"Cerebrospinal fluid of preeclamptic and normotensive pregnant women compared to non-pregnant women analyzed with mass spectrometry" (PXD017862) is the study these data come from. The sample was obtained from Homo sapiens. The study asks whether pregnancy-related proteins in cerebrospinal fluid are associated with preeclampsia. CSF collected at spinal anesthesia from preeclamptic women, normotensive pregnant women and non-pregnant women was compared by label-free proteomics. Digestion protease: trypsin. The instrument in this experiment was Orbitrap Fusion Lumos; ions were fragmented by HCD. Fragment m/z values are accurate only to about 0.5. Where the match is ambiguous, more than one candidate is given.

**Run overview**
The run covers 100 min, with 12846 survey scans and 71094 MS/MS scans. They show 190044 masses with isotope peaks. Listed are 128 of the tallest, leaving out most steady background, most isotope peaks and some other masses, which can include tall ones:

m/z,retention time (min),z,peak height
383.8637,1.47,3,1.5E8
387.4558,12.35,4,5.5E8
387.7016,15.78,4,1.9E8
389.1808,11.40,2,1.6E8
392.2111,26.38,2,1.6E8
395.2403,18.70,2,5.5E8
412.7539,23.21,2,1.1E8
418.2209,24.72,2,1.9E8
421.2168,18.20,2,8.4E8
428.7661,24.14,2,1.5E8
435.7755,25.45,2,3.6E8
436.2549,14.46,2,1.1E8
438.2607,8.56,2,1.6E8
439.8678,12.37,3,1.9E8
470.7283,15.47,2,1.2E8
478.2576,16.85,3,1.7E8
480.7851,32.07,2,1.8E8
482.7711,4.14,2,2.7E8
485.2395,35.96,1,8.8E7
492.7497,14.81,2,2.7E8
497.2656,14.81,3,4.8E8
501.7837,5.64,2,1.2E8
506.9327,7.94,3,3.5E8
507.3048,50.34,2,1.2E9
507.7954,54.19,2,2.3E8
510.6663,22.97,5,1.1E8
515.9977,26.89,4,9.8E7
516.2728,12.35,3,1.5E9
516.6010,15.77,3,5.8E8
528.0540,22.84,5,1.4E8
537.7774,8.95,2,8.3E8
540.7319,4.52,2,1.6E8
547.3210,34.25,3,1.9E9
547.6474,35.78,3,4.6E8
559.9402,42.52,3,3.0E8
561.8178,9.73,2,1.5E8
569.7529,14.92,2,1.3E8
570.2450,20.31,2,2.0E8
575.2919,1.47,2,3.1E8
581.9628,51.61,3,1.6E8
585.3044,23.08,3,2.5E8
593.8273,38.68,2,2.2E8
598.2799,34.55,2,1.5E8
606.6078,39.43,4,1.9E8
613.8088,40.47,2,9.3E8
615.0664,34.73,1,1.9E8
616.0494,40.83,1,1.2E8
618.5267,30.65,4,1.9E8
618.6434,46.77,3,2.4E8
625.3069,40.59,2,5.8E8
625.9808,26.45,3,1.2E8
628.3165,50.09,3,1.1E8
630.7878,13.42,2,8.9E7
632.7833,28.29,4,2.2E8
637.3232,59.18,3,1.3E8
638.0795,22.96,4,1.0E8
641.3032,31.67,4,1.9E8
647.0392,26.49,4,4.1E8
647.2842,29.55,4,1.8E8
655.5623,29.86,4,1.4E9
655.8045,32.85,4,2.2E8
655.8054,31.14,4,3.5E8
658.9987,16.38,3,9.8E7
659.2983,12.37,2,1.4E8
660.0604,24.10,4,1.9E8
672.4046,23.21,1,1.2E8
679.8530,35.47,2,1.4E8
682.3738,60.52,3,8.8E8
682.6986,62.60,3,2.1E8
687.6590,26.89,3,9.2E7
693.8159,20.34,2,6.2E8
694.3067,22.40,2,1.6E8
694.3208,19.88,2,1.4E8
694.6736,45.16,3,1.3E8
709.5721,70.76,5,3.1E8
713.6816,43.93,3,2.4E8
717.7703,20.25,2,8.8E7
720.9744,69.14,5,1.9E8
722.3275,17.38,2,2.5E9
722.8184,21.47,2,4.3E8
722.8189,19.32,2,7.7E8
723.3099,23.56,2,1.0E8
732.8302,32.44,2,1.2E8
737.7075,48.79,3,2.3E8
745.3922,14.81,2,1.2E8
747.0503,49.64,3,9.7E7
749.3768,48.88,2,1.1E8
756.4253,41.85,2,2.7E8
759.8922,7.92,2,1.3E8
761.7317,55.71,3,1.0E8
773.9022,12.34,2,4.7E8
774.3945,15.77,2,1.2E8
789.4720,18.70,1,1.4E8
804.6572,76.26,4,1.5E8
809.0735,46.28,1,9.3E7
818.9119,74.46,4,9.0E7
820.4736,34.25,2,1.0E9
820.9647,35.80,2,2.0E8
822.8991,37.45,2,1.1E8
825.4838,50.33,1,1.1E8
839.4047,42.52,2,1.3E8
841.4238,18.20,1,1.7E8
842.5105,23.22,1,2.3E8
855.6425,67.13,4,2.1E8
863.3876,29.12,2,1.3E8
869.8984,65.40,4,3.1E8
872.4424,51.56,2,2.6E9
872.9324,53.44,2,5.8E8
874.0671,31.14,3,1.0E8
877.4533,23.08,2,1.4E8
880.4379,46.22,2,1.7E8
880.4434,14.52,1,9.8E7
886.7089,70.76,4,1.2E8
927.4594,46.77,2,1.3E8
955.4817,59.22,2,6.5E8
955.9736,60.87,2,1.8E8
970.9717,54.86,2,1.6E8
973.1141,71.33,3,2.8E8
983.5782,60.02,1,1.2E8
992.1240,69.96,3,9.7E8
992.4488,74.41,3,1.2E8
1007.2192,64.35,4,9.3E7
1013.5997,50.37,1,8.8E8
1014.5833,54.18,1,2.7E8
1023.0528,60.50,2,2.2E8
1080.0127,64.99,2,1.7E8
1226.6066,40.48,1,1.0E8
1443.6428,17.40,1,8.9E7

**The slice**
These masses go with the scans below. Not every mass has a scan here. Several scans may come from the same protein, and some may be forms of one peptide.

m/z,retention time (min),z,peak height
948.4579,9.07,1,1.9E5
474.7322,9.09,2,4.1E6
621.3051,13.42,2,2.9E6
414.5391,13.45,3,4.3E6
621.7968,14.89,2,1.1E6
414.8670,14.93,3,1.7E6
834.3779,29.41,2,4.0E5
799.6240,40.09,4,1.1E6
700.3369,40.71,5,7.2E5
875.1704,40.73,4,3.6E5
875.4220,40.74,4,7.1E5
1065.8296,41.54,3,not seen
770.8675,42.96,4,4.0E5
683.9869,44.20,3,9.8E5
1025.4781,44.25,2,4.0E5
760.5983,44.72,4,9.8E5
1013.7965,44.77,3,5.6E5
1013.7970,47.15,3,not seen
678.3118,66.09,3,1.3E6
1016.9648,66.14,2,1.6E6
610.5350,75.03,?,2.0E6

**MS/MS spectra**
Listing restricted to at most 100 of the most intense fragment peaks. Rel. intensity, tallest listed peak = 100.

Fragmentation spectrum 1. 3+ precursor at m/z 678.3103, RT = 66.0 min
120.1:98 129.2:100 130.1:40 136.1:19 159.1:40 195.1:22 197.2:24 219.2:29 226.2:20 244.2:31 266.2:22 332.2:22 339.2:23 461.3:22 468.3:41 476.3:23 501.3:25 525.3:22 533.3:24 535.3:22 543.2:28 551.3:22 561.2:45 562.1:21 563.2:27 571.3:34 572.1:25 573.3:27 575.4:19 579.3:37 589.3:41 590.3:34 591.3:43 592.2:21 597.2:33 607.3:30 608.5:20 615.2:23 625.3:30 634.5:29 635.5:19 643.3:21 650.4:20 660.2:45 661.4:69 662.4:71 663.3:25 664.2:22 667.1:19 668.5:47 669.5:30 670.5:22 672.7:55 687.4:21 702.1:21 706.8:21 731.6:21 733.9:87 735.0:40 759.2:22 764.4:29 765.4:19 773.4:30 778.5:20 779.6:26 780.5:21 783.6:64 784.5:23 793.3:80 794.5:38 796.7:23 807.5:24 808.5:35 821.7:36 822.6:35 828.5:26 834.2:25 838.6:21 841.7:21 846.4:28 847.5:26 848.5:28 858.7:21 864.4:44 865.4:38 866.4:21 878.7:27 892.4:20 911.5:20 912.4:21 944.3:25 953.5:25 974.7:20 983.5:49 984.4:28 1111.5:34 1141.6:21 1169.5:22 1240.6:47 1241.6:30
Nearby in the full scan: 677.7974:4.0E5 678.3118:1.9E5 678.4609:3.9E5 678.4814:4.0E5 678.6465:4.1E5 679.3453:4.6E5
Peak annotations: y4 476.3, y5 591.3, y6 662.4, y7 793.3, y8 864.4, y11^2+ 668.5, y12^2+ 733.9, y13^2+ 783.6, b3 339.2, b4 468.3, b8 983.5, b9 1169.5, b10 1240.6, b13^2+ 779.6, b16^2+ 944.3, y1-18 129.2, a2 197.2, prec-18^3+ 672.7, Imm-W 159.1, y5 13C 592.2, y6 13C 663.3, y7 13C 794.5, b8 13C 984.4, b10 13C 1241.6
Suggested sequence: [-17.0265]-QINEVMREWAMADNQSK - high
Protein: Amyloid beta precursor like protein 1 (APLP1, P51693)

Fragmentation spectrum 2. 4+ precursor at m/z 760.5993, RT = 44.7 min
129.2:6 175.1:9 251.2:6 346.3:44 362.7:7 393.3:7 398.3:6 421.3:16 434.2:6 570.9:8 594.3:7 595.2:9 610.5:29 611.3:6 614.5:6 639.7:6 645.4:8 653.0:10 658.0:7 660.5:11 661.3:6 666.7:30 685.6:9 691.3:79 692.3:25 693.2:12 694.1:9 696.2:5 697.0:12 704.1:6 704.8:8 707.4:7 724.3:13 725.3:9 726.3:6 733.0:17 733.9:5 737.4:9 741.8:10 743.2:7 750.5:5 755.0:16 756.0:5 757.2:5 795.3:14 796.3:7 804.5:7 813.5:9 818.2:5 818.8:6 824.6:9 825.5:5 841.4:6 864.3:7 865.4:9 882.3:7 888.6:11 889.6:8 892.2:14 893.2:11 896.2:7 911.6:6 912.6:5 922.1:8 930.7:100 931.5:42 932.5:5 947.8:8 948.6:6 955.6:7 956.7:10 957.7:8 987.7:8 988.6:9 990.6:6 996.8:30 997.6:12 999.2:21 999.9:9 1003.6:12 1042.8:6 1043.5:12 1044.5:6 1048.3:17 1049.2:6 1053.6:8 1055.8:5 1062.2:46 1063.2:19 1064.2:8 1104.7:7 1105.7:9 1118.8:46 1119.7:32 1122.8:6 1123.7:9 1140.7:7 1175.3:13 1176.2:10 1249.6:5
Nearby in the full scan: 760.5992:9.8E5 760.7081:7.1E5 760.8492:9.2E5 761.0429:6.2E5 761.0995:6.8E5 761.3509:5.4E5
Peak annotations: y1 175.1, y4 434.2, y5 594.3, y6 691.3, y6^2+ 346.3, y7 804.5, y9 1048.3, y10 1105.7, y12 1249.6, y14^2+ 750.5, y17^2+ 892.2, y19^2+ 999.9, y19^3+ 666.7, b5 595.2, b6 724.3, b7 795.3, b16^2+ 896.2, b19^2+ 996.8, b20^2+ 1062.2, b21^2+ 1118.8, b22^2+ 1175.3, b25^3+ 888.6, y6 13C 692.3, b7 13C 796.3, y9 13C 1049.2
Suggested sequence: HQ[+0.9840]EAQEAC[+57.0215]SSQGLILHGSGMLLPC[+57.0215]GSDR - low; else HQEAQ[+0.9840]EAC[+57.0215]SSQGLILHGSGMLLPC[+57.0215]GSDR - low
These differ only in where the modification sits.
Protein: Amyloid beta precursor like protein 1 (APLP1, P51693)

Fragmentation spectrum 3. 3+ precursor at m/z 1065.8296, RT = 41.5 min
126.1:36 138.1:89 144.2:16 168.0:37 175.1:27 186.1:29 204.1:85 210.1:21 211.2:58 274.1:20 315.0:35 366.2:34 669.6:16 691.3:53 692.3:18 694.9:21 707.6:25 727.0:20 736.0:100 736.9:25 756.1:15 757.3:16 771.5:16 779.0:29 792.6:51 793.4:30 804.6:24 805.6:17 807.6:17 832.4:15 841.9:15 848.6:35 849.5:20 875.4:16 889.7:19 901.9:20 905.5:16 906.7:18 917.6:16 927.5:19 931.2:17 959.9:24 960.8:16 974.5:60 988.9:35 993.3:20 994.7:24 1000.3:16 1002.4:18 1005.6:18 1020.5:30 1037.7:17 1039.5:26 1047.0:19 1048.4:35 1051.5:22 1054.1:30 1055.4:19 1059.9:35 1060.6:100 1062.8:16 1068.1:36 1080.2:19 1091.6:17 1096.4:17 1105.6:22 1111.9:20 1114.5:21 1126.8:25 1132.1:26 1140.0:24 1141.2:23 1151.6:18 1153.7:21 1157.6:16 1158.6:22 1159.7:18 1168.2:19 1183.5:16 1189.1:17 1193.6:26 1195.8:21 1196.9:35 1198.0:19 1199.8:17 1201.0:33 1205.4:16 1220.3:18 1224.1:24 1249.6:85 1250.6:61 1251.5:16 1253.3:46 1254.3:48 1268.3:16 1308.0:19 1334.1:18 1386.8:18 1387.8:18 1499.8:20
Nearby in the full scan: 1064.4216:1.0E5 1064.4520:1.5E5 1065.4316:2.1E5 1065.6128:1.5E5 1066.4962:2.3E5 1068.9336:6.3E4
Peak annotations: y1 175.1, y6 691.3, y8 917.6, y9 1048.4, y10 1105.6, y12 1249.6, y13 1386.8, y14 1499.8, y22^2+ 1158.6, b12^2+ 707.6, b13^2+ 736.0, b14^2+ 792.6, b15^2+ 848.6, b16^2+ 905.5, b21^2+ 1140.0, b22^2+ 1196.9, b23^2+ 1253.3, prec-18^3+ 1059.9, y6 13C 692.3, y12 13C 1250.6
Suggested sequence: RHQEAQ[+0.9840]EAC[+57.0215]SSQGLILHGSGMLLPC[+57.0215]GSDR - low; else RHQ[+0.9840]EAQEAC[+57.0215]SSQGLILHGSGMLLPC[+57.0215]GSDR - very low; else RHQEAQEAC[+57.0215]SSQ[+0.9840]GLILHGSGMLLPC[+57.0215]GSDR - very low
These differ only in where the modification sits.
Protein: Amyloid beta precursor like protein 1 (APLP1, P51693)

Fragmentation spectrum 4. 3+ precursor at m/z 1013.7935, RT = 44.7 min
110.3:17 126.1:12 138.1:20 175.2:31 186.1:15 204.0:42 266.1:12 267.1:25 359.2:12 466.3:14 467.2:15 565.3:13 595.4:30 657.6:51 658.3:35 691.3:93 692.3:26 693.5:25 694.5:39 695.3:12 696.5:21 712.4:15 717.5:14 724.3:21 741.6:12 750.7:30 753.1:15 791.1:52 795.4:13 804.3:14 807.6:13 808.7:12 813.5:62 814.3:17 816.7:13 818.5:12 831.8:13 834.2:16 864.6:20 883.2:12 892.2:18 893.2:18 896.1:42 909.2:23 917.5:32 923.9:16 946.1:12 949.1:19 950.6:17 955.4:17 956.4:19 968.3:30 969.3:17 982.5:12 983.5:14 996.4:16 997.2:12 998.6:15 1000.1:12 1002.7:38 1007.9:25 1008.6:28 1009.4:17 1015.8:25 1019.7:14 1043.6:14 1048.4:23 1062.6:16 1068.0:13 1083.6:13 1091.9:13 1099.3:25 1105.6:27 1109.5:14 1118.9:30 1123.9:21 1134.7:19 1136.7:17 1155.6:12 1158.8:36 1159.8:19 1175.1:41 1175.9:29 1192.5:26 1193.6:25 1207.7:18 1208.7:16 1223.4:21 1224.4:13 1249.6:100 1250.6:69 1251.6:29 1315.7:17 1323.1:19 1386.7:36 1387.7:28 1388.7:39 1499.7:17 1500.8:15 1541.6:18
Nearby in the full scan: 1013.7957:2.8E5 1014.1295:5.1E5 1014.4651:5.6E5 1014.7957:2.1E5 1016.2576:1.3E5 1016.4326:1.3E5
Peak annotations: y1 175.2, y6 691.3, y7 804.3, y8 917.5, y9 1048.4, y10 1105.6, y11 1192.5, y12 1249.6, y13 1386.7, y14 1499.7, y14^2+ 750.7, y17^2+ 892.2, y22^2+ 1158.8, b2 266.1, b4 466.3, b5 595.4, b6 724.3, b7 795.4, b8 955.4, b10^2+ 565.3, b16^2+ 896.1, b19^2+ 996.4, b21^2+ 1118.9, b22^2+ 1175.1, y3-18 359.2, b15-18^2+ 818.5, b18^2+ or y27^3+ 968.3, y25^2+ or b25-18^2+ 1323.1, prec-18^3+ 1007.9, y6 13C 692.3, y11 13C 1193.6, y12 13C 1250.6, y14 13C 1500.8
Suggested sequence: HQEAQ[+0.9840]EAC[+57.0215]SSQGLILHGSGMLLPC[+57.0215]GSDR - low; else HQ[+0.9840]EAQEAC[+57.0215]SSQGLILHGSGMLLPC[+57.0215]GSDR - very low
These differ only in where the modification sits.
Protein: Amyloid beta precursor like protein 1 (APLP1, P51693)

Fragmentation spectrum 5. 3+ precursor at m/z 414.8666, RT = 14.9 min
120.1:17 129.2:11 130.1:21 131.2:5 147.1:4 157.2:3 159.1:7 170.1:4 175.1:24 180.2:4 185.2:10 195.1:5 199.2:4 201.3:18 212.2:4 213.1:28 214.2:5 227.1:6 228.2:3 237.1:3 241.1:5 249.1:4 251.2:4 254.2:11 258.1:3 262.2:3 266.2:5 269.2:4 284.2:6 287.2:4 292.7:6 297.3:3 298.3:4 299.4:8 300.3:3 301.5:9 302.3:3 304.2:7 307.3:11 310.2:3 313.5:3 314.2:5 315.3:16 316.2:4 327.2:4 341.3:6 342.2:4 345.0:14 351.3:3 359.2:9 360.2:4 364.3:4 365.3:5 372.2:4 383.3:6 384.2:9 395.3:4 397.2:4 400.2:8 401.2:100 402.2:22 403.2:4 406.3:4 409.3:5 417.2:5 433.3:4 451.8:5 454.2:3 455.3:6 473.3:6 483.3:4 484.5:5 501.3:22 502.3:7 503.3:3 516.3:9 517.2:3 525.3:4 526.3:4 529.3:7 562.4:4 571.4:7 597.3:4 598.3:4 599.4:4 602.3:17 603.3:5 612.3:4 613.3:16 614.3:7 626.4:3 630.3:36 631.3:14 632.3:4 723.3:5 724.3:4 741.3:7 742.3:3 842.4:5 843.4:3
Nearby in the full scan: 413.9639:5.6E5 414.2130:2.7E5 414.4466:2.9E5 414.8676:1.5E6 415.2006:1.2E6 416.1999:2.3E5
Peak annotations: y1 175.1, y2 304.2, y3 401.2, y3^2+ 201.3, y4 516.3, y5 613.3, y5^2+ 307.3, b3 315.3, b4 501.3, b5 630.3, b7 842.4, y3-17 384.2, b4-18 483.3, y3 13C 402.2, b4 13C 502.3, y4 13C 517.2, y5 13C 614.3, b5 13C 631.3, b7 13C 843.4
Suggested sequence: TGRWEPDPQ[+0.9840]R - high
Protein: Amyloid beta precursor like protein 1 (APLP1, P51693)

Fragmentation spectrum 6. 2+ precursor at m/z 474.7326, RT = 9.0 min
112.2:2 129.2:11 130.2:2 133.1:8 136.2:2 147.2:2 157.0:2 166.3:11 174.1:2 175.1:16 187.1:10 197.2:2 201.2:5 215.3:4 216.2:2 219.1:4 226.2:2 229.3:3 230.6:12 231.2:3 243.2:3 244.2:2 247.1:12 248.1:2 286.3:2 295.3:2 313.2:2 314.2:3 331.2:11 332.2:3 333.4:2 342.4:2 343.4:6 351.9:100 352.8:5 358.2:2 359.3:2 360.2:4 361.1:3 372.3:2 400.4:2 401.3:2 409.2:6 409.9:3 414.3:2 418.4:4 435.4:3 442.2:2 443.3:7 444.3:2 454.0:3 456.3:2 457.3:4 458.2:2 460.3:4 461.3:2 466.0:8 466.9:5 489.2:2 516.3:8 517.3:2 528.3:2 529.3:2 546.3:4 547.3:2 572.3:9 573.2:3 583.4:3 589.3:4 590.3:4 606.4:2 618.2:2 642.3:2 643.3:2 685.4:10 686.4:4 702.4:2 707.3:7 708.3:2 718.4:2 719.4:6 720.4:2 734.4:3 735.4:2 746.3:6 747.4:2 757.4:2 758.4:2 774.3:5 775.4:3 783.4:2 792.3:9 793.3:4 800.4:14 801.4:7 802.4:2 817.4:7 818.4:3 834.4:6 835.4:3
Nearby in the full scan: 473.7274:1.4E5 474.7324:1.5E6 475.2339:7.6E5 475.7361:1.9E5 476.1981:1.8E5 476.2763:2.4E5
Peak annotations: y1 175.1, y2 331.2, y3 460.3, y4 589.3, y5 702.4, y5^2+ 351.9, y6 817.4, b2 247.1, b3 360.2, b4 489.2, b6 774.3, y2-18 313.2, y2-17 314.2, y4-17 572.3, y5-17 685.4, y6-17 800.4, b6-17 757.4, a2 219.1, prec-18^2+ 466.0, y4-17 13C 573.2, y5-17 13C 686.4, b6 13C 775.4, y6-17 13C 801.4, y6 13C 818.4
Suggested sequence: MDLEERR - high
Protein: Amyloid beta precursor like protein 1 (APLP1, P51693)

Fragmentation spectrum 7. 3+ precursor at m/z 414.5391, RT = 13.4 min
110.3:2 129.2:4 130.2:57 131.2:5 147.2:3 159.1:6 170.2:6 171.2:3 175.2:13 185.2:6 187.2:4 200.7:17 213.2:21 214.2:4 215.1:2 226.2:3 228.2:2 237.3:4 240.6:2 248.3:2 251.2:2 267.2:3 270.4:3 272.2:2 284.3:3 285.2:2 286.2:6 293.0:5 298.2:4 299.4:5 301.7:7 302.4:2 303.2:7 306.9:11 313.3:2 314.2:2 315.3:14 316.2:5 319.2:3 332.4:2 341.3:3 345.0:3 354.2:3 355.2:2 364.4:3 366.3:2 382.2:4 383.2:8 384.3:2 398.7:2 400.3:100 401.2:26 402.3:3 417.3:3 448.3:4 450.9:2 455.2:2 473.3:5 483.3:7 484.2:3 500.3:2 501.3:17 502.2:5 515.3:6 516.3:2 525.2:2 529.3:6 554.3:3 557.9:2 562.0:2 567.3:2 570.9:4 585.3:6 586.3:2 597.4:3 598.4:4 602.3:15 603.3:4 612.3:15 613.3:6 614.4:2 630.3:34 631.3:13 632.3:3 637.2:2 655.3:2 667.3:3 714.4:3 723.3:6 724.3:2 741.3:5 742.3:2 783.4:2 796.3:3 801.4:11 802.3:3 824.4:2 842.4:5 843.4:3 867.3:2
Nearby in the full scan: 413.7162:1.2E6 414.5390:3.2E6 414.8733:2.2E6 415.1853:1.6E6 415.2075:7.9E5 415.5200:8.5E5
Against scan 5, this peptide measures about 0.98 Da lighter. Shared peaks include that scan's b3, b4, b5, b7 and y1.
Peak annotations: y1 175.2, y2 303.2, y3 400.3, y3^2+ 200.7, y4 515.3, y5 612.3, y6 741.3, b3 315.3, b4 501.3, b5 630.3, b7 842.4, b4-18 483.3, a5 602.3, y5^2+ or b5-18^2+ 306.9, y3 13C 401.2, b4 13C 502.2, y4 13C 516.3, b5 13C 631.3, y6 13C 742.3, b7 13C 843.4
Suggested sequence: TGRWEPDPQR - high
Protein: Amyloid beta precursor like protein 1 (APLP1, P51693)

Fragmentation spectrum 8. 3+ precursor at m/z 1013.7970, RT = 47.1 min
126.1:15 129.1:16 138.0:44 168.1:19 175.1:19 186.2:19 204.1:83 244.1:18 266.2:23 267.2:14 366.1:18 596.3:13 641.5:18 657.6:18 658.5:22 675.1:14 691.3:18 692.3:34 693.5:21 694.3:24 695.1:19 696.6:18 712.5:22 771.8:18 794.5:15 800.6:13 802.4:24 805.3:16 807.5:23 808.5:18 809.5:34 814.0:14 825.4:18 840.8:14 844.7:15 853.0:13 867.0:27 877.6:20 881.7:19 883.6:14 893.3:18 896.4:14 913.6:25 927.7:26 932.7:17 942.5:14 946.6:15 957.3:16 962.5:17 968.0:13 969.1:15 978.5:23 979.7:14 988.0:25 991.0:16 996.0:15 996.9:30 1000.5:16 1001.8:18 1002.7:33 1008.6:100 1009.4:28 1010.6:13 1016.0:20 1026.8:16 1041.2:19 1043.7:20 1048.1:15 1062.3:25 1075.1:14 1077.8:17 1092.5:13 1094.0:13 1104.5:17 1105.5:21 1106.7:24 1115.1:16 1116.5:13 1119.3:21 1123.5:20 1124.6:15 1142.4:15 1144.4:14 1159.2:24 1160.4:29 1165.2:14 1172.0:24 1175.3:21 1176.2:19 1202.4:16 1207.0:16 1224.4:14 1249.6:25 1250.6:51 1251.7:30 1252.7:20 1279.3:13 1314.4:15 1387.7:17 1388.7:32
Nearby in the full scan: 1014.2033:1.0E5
Peak annotations: nothing assigned
Suggested sequence: unknown

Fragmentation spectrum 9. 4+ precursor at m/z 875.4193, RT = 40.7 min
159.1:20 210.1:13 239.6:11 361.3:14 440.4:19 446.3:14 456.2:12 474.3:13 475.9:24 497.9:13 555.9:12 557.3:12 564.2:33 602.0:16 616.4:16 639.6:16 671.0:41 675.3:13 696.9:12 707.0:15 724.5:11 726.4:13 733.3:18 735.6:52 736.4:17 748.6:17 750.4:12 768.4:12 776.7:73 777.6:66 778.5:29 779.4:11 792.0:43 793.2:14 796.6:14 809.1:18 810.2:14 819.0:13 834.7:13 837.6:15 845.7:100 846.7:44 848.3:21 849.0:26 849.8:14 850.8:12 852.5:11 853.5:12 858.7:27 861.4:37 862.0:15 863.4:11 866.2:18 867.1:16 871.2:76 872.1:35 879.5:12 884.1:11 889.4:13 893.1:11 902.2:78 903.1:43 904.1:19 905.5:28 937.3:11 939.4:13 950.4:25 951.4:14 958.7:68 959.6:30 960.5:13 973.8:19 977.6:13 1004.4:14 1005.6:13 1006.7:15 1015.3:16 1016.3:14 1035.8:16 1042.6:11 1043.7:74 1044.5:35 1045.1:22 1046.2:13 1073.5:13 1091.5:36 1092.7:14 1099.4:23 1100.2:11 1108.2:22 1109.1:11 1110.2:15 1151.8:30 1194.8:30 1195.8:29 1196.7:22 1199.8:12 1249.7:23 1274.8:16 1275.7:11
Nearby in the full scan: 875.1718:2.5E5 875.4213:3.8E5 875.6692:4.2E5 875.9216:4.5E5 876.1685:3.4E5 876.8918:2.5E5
Peak annotations: y8^2+ 497.9, y15^2+ 845.7, y15^3+ 564.2, y16^2+ 902.2, y17^2+ 958.7, y18^2+ 1015.3, y19^2+ 1043.7, y22^2+ 1194.8, y23^2+ 1274.8, b6 750.4, b8 950.4, b8^2+ 475.9, b9^2+ 555.9, b12^2+ 707.0, b13^2+ 735.6, b14^2+ 792.0, b15^2+ 848.3, b17^2+ 973.8, b7-18 861.4, b7 or y7-18 879.5, b8 13C 951.4
Suggested sequence: RHQEAQEAC[+57.0215]SSQGLILHGSGMLLPC[+57.0215]GSDRFR at M+1 - medium; else RHQEAQEAC[+57.0215]SSQ[+0.9840]GLILHGSGMLLPC[+57.0215]GSDRFR - very low
A deamidated peptide is hard to tell from a heavier isotope of the unmodified one.
Protein: Amyloid beta precursor like protein 1 (APLP1, P51693)

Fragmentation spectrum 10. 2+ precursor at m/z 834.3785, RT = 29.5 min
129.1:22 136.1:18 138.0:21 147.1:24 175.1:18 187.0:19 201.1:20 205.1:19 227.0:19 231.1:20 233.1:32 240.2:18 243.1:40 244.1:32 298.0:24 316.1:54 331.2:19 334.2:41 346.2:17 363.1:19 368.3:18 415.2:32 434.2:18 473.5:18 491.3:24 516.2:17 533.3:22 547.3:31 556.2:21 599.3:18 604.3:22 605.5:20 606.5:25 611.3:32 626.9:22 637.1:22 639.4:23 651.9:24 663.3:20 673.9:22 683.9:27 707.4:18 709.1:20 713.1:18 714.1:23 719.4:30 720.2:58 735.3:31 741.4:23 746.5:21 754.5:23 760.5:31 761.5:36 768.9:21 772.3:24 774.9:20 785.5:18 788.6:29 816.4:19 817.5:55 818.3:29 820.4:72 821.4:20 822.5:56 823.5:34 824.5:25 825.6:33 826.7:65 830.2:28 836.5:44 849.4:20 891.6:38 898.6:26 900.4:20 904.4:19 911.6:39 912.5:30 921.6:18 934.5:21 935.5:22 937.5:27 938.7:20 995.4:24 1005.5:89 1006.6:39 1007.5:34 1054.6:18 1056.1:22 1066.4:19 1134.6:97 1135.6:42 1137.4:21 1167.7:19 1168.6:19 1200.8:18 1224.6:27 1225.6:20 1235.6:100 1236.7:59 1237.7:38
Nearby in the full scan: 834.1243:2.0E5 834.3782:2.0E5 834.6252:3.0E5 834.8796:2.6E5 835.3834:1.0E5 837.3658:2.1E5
Peak annotations: nothing assigned
Suggested sequence: not identified

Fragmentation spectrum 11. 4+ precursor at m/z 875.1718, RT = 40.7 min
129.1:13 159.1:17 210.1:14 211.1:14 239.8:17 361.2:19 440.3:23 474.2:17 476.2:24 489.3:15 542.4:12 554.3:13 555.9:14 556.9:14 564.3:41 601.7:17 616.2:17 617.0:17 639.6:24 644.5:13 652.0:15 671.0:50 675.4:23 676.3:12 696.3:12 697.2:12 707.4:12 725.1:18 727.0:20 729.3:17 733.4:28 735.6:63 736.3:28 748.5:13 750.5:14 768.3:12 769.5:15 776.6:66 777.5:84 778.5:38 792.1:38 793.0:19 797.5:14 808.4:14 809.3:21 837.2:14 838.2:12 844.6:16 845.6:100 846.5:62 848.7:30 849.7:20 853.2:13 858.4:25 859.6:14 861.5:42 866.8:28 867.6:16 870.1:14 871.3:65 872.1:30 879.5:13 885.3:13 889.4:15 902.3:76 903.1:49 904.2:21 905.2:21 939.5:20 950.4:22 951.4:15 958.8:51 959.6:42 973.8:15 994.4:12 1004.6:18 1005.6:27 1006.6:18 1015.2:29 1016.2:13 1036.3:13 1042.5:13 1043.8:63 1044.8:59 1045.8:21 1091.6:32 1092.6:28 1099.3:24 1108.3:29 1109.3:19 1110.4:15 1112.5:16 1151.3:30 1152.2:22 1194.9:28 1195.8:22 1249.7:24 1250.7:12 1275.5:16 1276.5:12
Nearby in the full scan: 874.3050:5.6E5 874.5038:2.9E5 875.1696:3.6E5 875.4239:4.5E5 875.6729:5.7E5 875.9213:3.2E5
Peak annotations: y3^2+ 239.8, y8 994.4, y15^2+ 845.6, y15^3+ 564.3, y16^2+ 902.3, y17^2+ 958.8, y18^2+ 1015.2, y19^2+ 1043.8, y21^2+ 1151.3, y22^2+ 1194.9, b6 750.5, b7 879.5, b8 950.4, b9^2+ 555.9, b13^2+ 735.6, b14^2+ 792.1, b15^2+ 848.7, b17^2+ 973.8, a1 129.1, b8 13C 951.4
Suggested sequence: RHQEAQEAC[+57.0215]SSQGLILHGSGMLLPC[+57.0215]GSDRFR - high
Protein: Amyloid beta precursor like protein 1 (APLP1, P51693)

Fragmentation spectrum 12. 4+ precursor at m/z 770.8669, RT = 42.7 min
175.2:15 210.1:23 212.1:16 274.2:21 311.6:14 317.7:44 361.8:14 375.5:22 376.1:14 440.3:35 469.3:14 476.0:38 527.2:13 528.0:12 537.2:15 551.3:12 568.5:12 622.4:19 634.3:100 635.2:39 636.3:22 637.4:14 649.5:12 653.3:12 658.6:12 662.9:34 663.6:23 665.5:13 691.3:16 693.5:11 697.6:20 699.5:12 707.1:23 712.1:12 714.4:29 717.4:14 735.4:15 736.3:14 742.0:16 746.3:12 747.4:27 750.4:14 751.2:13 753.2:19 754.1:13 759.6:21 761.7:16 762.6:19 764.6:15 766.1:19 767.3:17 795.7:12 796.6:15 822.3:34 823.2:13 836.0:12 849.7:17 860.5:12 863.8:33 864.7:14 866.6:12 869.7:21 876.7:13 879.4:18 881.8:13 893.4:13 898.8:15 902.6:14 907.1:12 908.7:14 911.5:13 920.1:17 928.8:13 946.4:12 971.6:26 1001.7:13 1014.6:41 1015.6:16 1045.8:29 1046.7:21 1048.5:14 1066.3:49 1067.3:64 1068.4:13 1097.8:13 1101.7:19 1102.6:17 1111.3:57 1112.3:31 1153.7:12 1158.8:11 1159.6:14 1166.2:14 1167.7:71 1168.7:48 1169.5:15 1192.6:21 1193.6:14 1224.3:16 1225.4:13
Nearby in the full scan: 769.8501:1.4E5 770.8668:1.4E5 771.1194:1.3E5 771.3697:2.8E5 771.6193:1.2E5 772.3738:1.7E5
Against scan 11, this peptide measures about 417.22 Da lighter. Shared peaks include that scan's b6 and b7. Moved by the same mass, divided by the ion's charge: scan 11's b13^2+ to 527.2 (b9^2+ here).
Peak annotations: y1 175.2, y5 537.2, y6 634.3, y7 747.4, y8 860.5, y10 1048.5, y12 1192.6, y17^2+ 863.8, y20^2+ 1014.6, y21^2+ 1066.3, y22^2+ 1101.7, y23^2+ 1166.2, b4 551.3, b5 622.4, b6 750.4, b7 879.4, b7^2+ 440.3, b8^2+ 476.0, b9^2+ 527.2, b13^2+ 707.1, b16^2+ 876.7, b20^2+ 1045.8, b21^2+ 1111.3, b22^2+ 1167.7, b23^2+ 1224.3, y6 13C 635.2, y12 13C 1193.6
Suggested sequence: RHQEAQEACSSQGLILHGSGMLLPCGSDR - high
Protein: Amyloid beta precursor like protein 1 (APLP1, P51693)

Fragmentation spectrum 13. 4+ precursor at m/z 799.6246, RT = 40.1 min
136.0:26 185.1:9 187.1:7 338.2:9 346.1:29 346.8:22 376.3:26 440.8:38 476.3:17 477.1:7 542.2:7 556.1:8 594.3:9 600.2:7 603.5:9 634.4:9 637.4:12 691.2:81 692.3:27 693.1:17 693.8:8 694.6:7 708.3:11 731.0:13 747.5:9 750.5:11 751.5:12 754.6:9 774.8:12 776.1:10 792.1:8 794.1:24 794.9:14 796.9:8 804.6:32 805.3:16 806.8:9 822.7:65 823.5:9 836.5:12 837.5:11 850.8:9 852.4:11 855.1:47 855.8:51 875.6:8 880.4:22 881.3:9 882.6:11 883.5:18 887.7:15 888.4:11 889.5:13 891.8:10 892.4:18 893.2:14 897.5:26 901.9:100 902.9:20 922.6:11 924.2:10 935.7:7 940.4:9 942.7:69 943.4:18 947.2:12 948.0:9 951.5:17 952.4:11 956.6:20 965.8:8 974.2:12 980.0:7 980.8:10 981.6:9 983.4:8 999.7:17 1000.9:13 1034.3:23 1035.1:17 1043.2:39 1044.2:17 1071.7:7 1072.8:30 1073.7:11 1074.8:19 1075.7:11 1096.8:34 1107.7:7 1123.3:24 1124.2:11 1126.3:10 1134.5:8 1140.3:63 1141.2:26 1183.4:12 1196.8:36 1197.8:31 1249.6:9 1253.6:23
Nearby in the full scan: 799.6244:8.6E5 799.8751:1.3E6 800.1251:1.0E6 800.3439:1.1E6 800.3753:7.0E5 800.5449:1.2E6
Peak annotations: y5 594.3, y6 691.2, y7 804.6, y12 1249.6, y14^2+ 750.5, y19^2+ 999.7, y20^2+ 1043.2, y21^2+ 1123.3, b6 751.5, b6^2+ 376.3, b7 880.4, b7^2+ 440.8, b8 951.5, b8^2+ 476.3, b10^2+ 600.2, b17^2+ 974.2, b20^2+ 1074.8, b21^2+ 1140.3, b22^2+ 1196.8, y6 13C 692.3, b7 13C 881.3, b8 13C 952.4
Suggested sequence: RHQEAQ[+0.9840]EAC[+57.0215]SSQGLILHGSGMLLPC[+57.0215]GSDR - low; else RHQ[+0.9840]EAQEAC[+57.0215]SSQGLILHGSGMLLPC[+57.0215]GSDR - low
These differ only in where the modification sits.
Protein: Amyloid beta precursor like protein 1 (APLP1, P51693)

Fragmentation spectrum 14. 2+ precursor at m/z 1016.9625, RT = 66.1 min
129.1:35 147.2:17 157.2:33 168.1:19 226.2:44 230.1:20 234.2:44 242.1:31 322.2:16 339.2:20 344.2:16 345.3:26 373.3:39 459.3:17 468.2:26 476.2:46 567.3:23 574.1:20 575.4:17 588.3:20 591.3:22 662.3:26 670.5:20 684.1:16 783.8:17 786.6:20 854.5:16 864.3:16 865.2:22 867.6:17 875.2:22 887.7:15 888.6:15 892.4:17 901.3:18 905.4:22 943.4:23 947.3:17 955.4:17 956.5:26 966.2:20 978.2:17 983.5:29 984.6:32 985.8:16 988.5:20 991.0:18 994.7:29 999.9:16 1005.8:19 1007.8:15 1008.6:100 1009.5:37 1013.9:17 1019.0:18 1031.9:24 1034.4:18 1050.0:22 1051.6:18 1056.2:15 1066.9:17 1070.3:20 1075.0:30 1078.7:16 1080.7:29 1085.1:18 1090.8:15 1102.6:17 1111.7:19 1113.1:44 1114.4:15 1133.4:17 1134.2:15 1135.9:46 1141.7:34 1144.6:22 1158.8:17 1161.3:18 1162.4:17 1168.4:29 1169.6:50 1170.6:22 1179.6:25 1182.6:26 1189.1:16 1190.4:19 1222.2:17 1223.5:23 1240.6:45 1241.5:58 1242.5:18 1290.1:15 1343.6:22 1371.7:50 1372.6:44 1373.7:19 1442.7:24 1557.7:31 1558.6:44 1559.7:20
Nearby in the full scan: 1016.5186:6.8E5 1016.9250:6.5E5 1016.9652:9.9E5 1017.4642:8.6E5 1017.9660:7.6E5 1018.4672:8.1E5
Same neutral mass as scan 1, in a different charge state and at about the same time. The peaks in common include scan 1's b4, b8, b9, b10, y4, y5, y6 and y8.
Peak annotations: y1 147.2, y2 234.2, y4 476.2, y5 591.3, y6 662.3, y8 864.3, y10 1179.6, b3 339.2, b4 468.2, b5 567.3, b7 854.5, b8 983.5, b9 1169.6, b10 1240.6, b11 1371.7, b12 1442.7, b13 1557.7, y1-18 129.1, y3-18 344.2, y4-17 459.3, b3-17 322.2, b9 13C 1170.6, b11 13C 1372.6
Suggested sequence: [-17.0265]-QINEVMREWAMADNQSK - high
Protein: Amyloid beta precursor like protein 1 (APLP1, P51693)

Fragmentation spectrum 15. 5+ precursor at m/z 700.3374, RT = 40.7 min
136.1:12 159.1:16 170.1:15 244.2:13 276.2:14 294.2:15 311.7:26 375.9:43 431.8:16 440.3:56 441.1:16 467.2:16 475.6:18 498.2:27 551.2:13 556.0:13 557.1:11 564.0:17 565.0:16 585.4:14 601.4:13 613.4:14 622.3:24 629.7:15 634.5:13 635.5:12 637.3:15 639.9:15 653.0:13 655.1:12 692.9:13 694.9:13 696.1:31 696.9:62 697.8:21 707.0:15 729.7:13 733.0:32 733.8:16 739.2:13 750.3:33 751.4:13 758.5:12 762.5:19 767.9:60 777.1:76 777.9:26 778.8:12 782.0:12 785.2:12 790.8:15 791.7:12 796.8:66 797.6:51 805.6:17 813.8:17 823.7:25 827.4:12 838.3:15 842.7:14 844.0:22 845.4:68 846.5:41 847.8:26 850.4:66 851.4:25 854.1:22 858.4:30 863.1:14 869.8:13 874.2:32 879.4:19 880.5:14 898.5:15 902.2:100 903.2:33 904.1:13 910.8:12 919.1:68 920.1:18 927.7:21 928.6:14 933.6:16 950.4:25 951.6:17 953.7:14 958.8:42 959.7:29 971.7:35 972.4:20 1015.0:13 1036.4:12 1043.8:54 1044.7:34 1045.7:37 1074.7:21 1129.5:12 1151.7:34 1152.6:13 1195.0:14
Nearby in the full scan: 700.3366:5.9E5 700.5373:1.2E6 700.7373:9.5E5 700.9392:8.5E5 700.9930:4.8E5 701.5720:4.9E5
The same neutral mass as scan 11, in a different charge state and at about the same time. The peaks in common include scan 11's b7, b8, b9^2+, y15^2+, y16^2+, y17^2+, y18^2+ and y19^2+.
Peak annotations: y14^2+ 777.1, y15^2+ 845.4, y16^2+ 902.2, y17^2+ 958.8, y18^2+ 1015.0, y19^2+ 1043.8, y19^3+ 696.1, y21^3+ 767.9, y22^3+ 796.8, y23^3+ 850.4, y24^3+ 874.2, b2 294.2, b4 551.2, b5 622.3, b5^2+ 311.7, b6 750.3, b6^2+ 375.9, b7 879.4, b7^2+ 440.3, b8 950.4, b9^2+ 556.0, b12^2+ 707.0, b19^2+ 1045.7, b2-18 or b4^2+ 276.2, prec-18^5+ 696.9, b6 13C 751.4, b8 13C 951.6
Suggested sequence: RHQEAQEAC[+57.0215]SSQGLILHGSGMLLPC[+57.0215]GSDRFR - high
Protein: Amyloid beta precursor like protein 1 (APLP1, P51693)

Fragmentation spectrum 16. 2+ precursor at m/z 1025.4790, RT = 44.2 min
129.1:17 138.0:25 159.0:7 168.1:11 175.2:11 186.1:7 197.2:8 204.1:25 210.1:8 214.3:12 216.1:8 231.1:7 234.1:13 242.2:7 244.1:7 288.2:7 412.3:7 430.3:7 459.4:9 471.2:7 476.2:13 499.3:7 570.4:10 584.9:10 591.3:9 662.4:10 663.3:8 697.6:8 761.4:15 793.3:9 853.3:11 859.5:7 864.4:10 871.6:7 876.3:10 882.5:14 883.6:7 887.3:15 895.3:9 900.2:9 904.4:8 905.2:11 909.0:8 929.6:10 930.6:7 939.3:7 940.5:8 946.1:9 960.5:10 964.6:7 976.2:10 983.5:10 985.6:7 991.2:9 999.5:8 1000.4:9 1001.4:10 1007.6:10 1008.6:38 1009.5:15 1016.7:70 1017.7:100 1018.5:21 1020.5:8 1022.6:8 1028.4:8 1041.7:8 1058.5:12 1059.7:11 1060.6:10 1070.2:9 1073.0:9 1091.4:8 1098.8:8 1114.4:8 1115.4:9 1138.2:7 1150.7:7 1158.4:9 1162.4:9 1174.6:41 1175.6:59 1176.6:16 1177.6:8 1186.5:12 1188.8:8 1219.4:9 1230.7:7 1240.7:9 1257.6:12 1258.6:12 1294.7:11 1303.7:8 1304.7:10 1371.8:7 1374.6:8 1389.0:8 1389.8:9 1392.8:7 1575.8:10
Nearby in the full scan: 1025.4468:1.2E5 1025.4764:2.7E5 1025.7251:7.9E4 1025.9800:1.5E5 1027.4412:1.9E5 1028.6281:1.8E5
Against scan 14, the neutral mass is about 17.03 Da heavier. Shared peaks include scan 14's y2, y4, y5, y6 and y8. Shifted by that mass: that scan's b7 to 871.6, b8 to 1000.4, b9 to 1186.5, b10 to 1257.6.
Peak annotations: y2 234.1, y4 476.2, y5 591.3, y6 662.4, y7 793.3, y8 864.4, y15^2+ 905.2, b2 242.2, b7 871.6, b8 1000.4, b9 1186.5, b10 1257.6, b15^2+ 909.0, y1-18 129.1, y2-18 216.1, b7-18 853.3, b8-17 983.5, b10-17 1240.7, b11-17 1371.8, a2 214.3, prec-18^2+ 1016.7, Imm-W 159.0
Suggested sequence: QINEVMREWAMADNQSK - high
Protein: Amyloid beta precursor like protein 1 (APLP1, P51693)

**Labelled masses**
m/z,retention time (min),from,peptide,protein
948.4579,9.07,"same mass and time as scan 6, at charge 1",MDLEERR,APLP1
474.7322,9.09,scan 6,MDLEERR,APLP1
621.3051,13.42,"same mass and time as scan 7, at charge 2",TGRWEPDPQR,APLP1
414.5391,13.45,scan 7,TGRWEPDPQR,APLP1
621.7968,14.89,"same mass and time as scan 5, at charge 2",TGRWEPDPQ[+0.9840]R,APLP1
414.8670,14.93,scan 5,TGRWEPDPQ[+0.9840]R,APLP1
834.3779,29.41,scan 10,unassigned,-
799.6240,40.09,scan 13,RHQEAQ[+0.9840]EAC[+57.0215]SSQGLILHGSGMLLPC[+57.0215]GSDR (site uncertain),APLP1
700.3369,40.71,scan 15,RHQEAQEAC[+57.0215]SSQGLILHGSGMLLPC[+57.0215]GSDRFR,APLP1
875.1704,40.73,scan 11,RHQEAQEAC[+57.0215]SSQGLILHGSGMLLPC[+57.0215]GSDRFR,APLP1
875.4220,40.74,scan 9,RHQEAQEAC[+57.0215]SSQGLILHGSGMLLPC[+57.0215]GSDRFR at M+1 (uncertain),APLP1
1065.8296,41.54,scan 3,RHQEAQ[+0.9840]EAC[+57.0215]SSQGLILHGSGMLLPC[+57.0215]GSDR (site uncertain),APLP1
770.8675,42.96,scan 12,RHQEAQEACSSQGLILHGSGMLLPCGSDR,APLP1
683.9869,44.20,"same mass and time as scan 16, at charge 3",QINEVMREWAMADNQSK,APLP1
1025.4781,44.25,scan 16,QINEVMREWAMADNQSK,APLP1
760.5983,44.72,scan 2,HQ[+0.9840]EAQEAC[+57.0215]SSQGLILHGSGMLLPC[+57.0215]GSDR (site uncertain),APLP1
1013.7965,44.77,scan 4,HQEAQ[+0.9840]EAC[+57.0215]SSQGLILHGSGMLLPC[+57.0215]GSDR (site uncertain),APLP1
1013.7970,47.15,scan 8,unassigned,-
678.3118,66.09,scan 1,[-17.0265]-QINEVMREWAMADNQSK,APLP1
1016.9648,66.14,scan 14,[-17.0265]-QINEVMREWAMADNQSK,APLP1
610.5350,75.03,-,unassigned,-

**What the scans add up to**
- Scans 1, 2, 3, 4, 5, 6, 7, 9, 11, 12, 13, 14, 15 and 16: 6 peptides of Amyloid beta precursor like protein 1 (APLP1, P51693). These scans cover residues 71-80, 173-203, 315-321 and 324-340 of its 650 residues.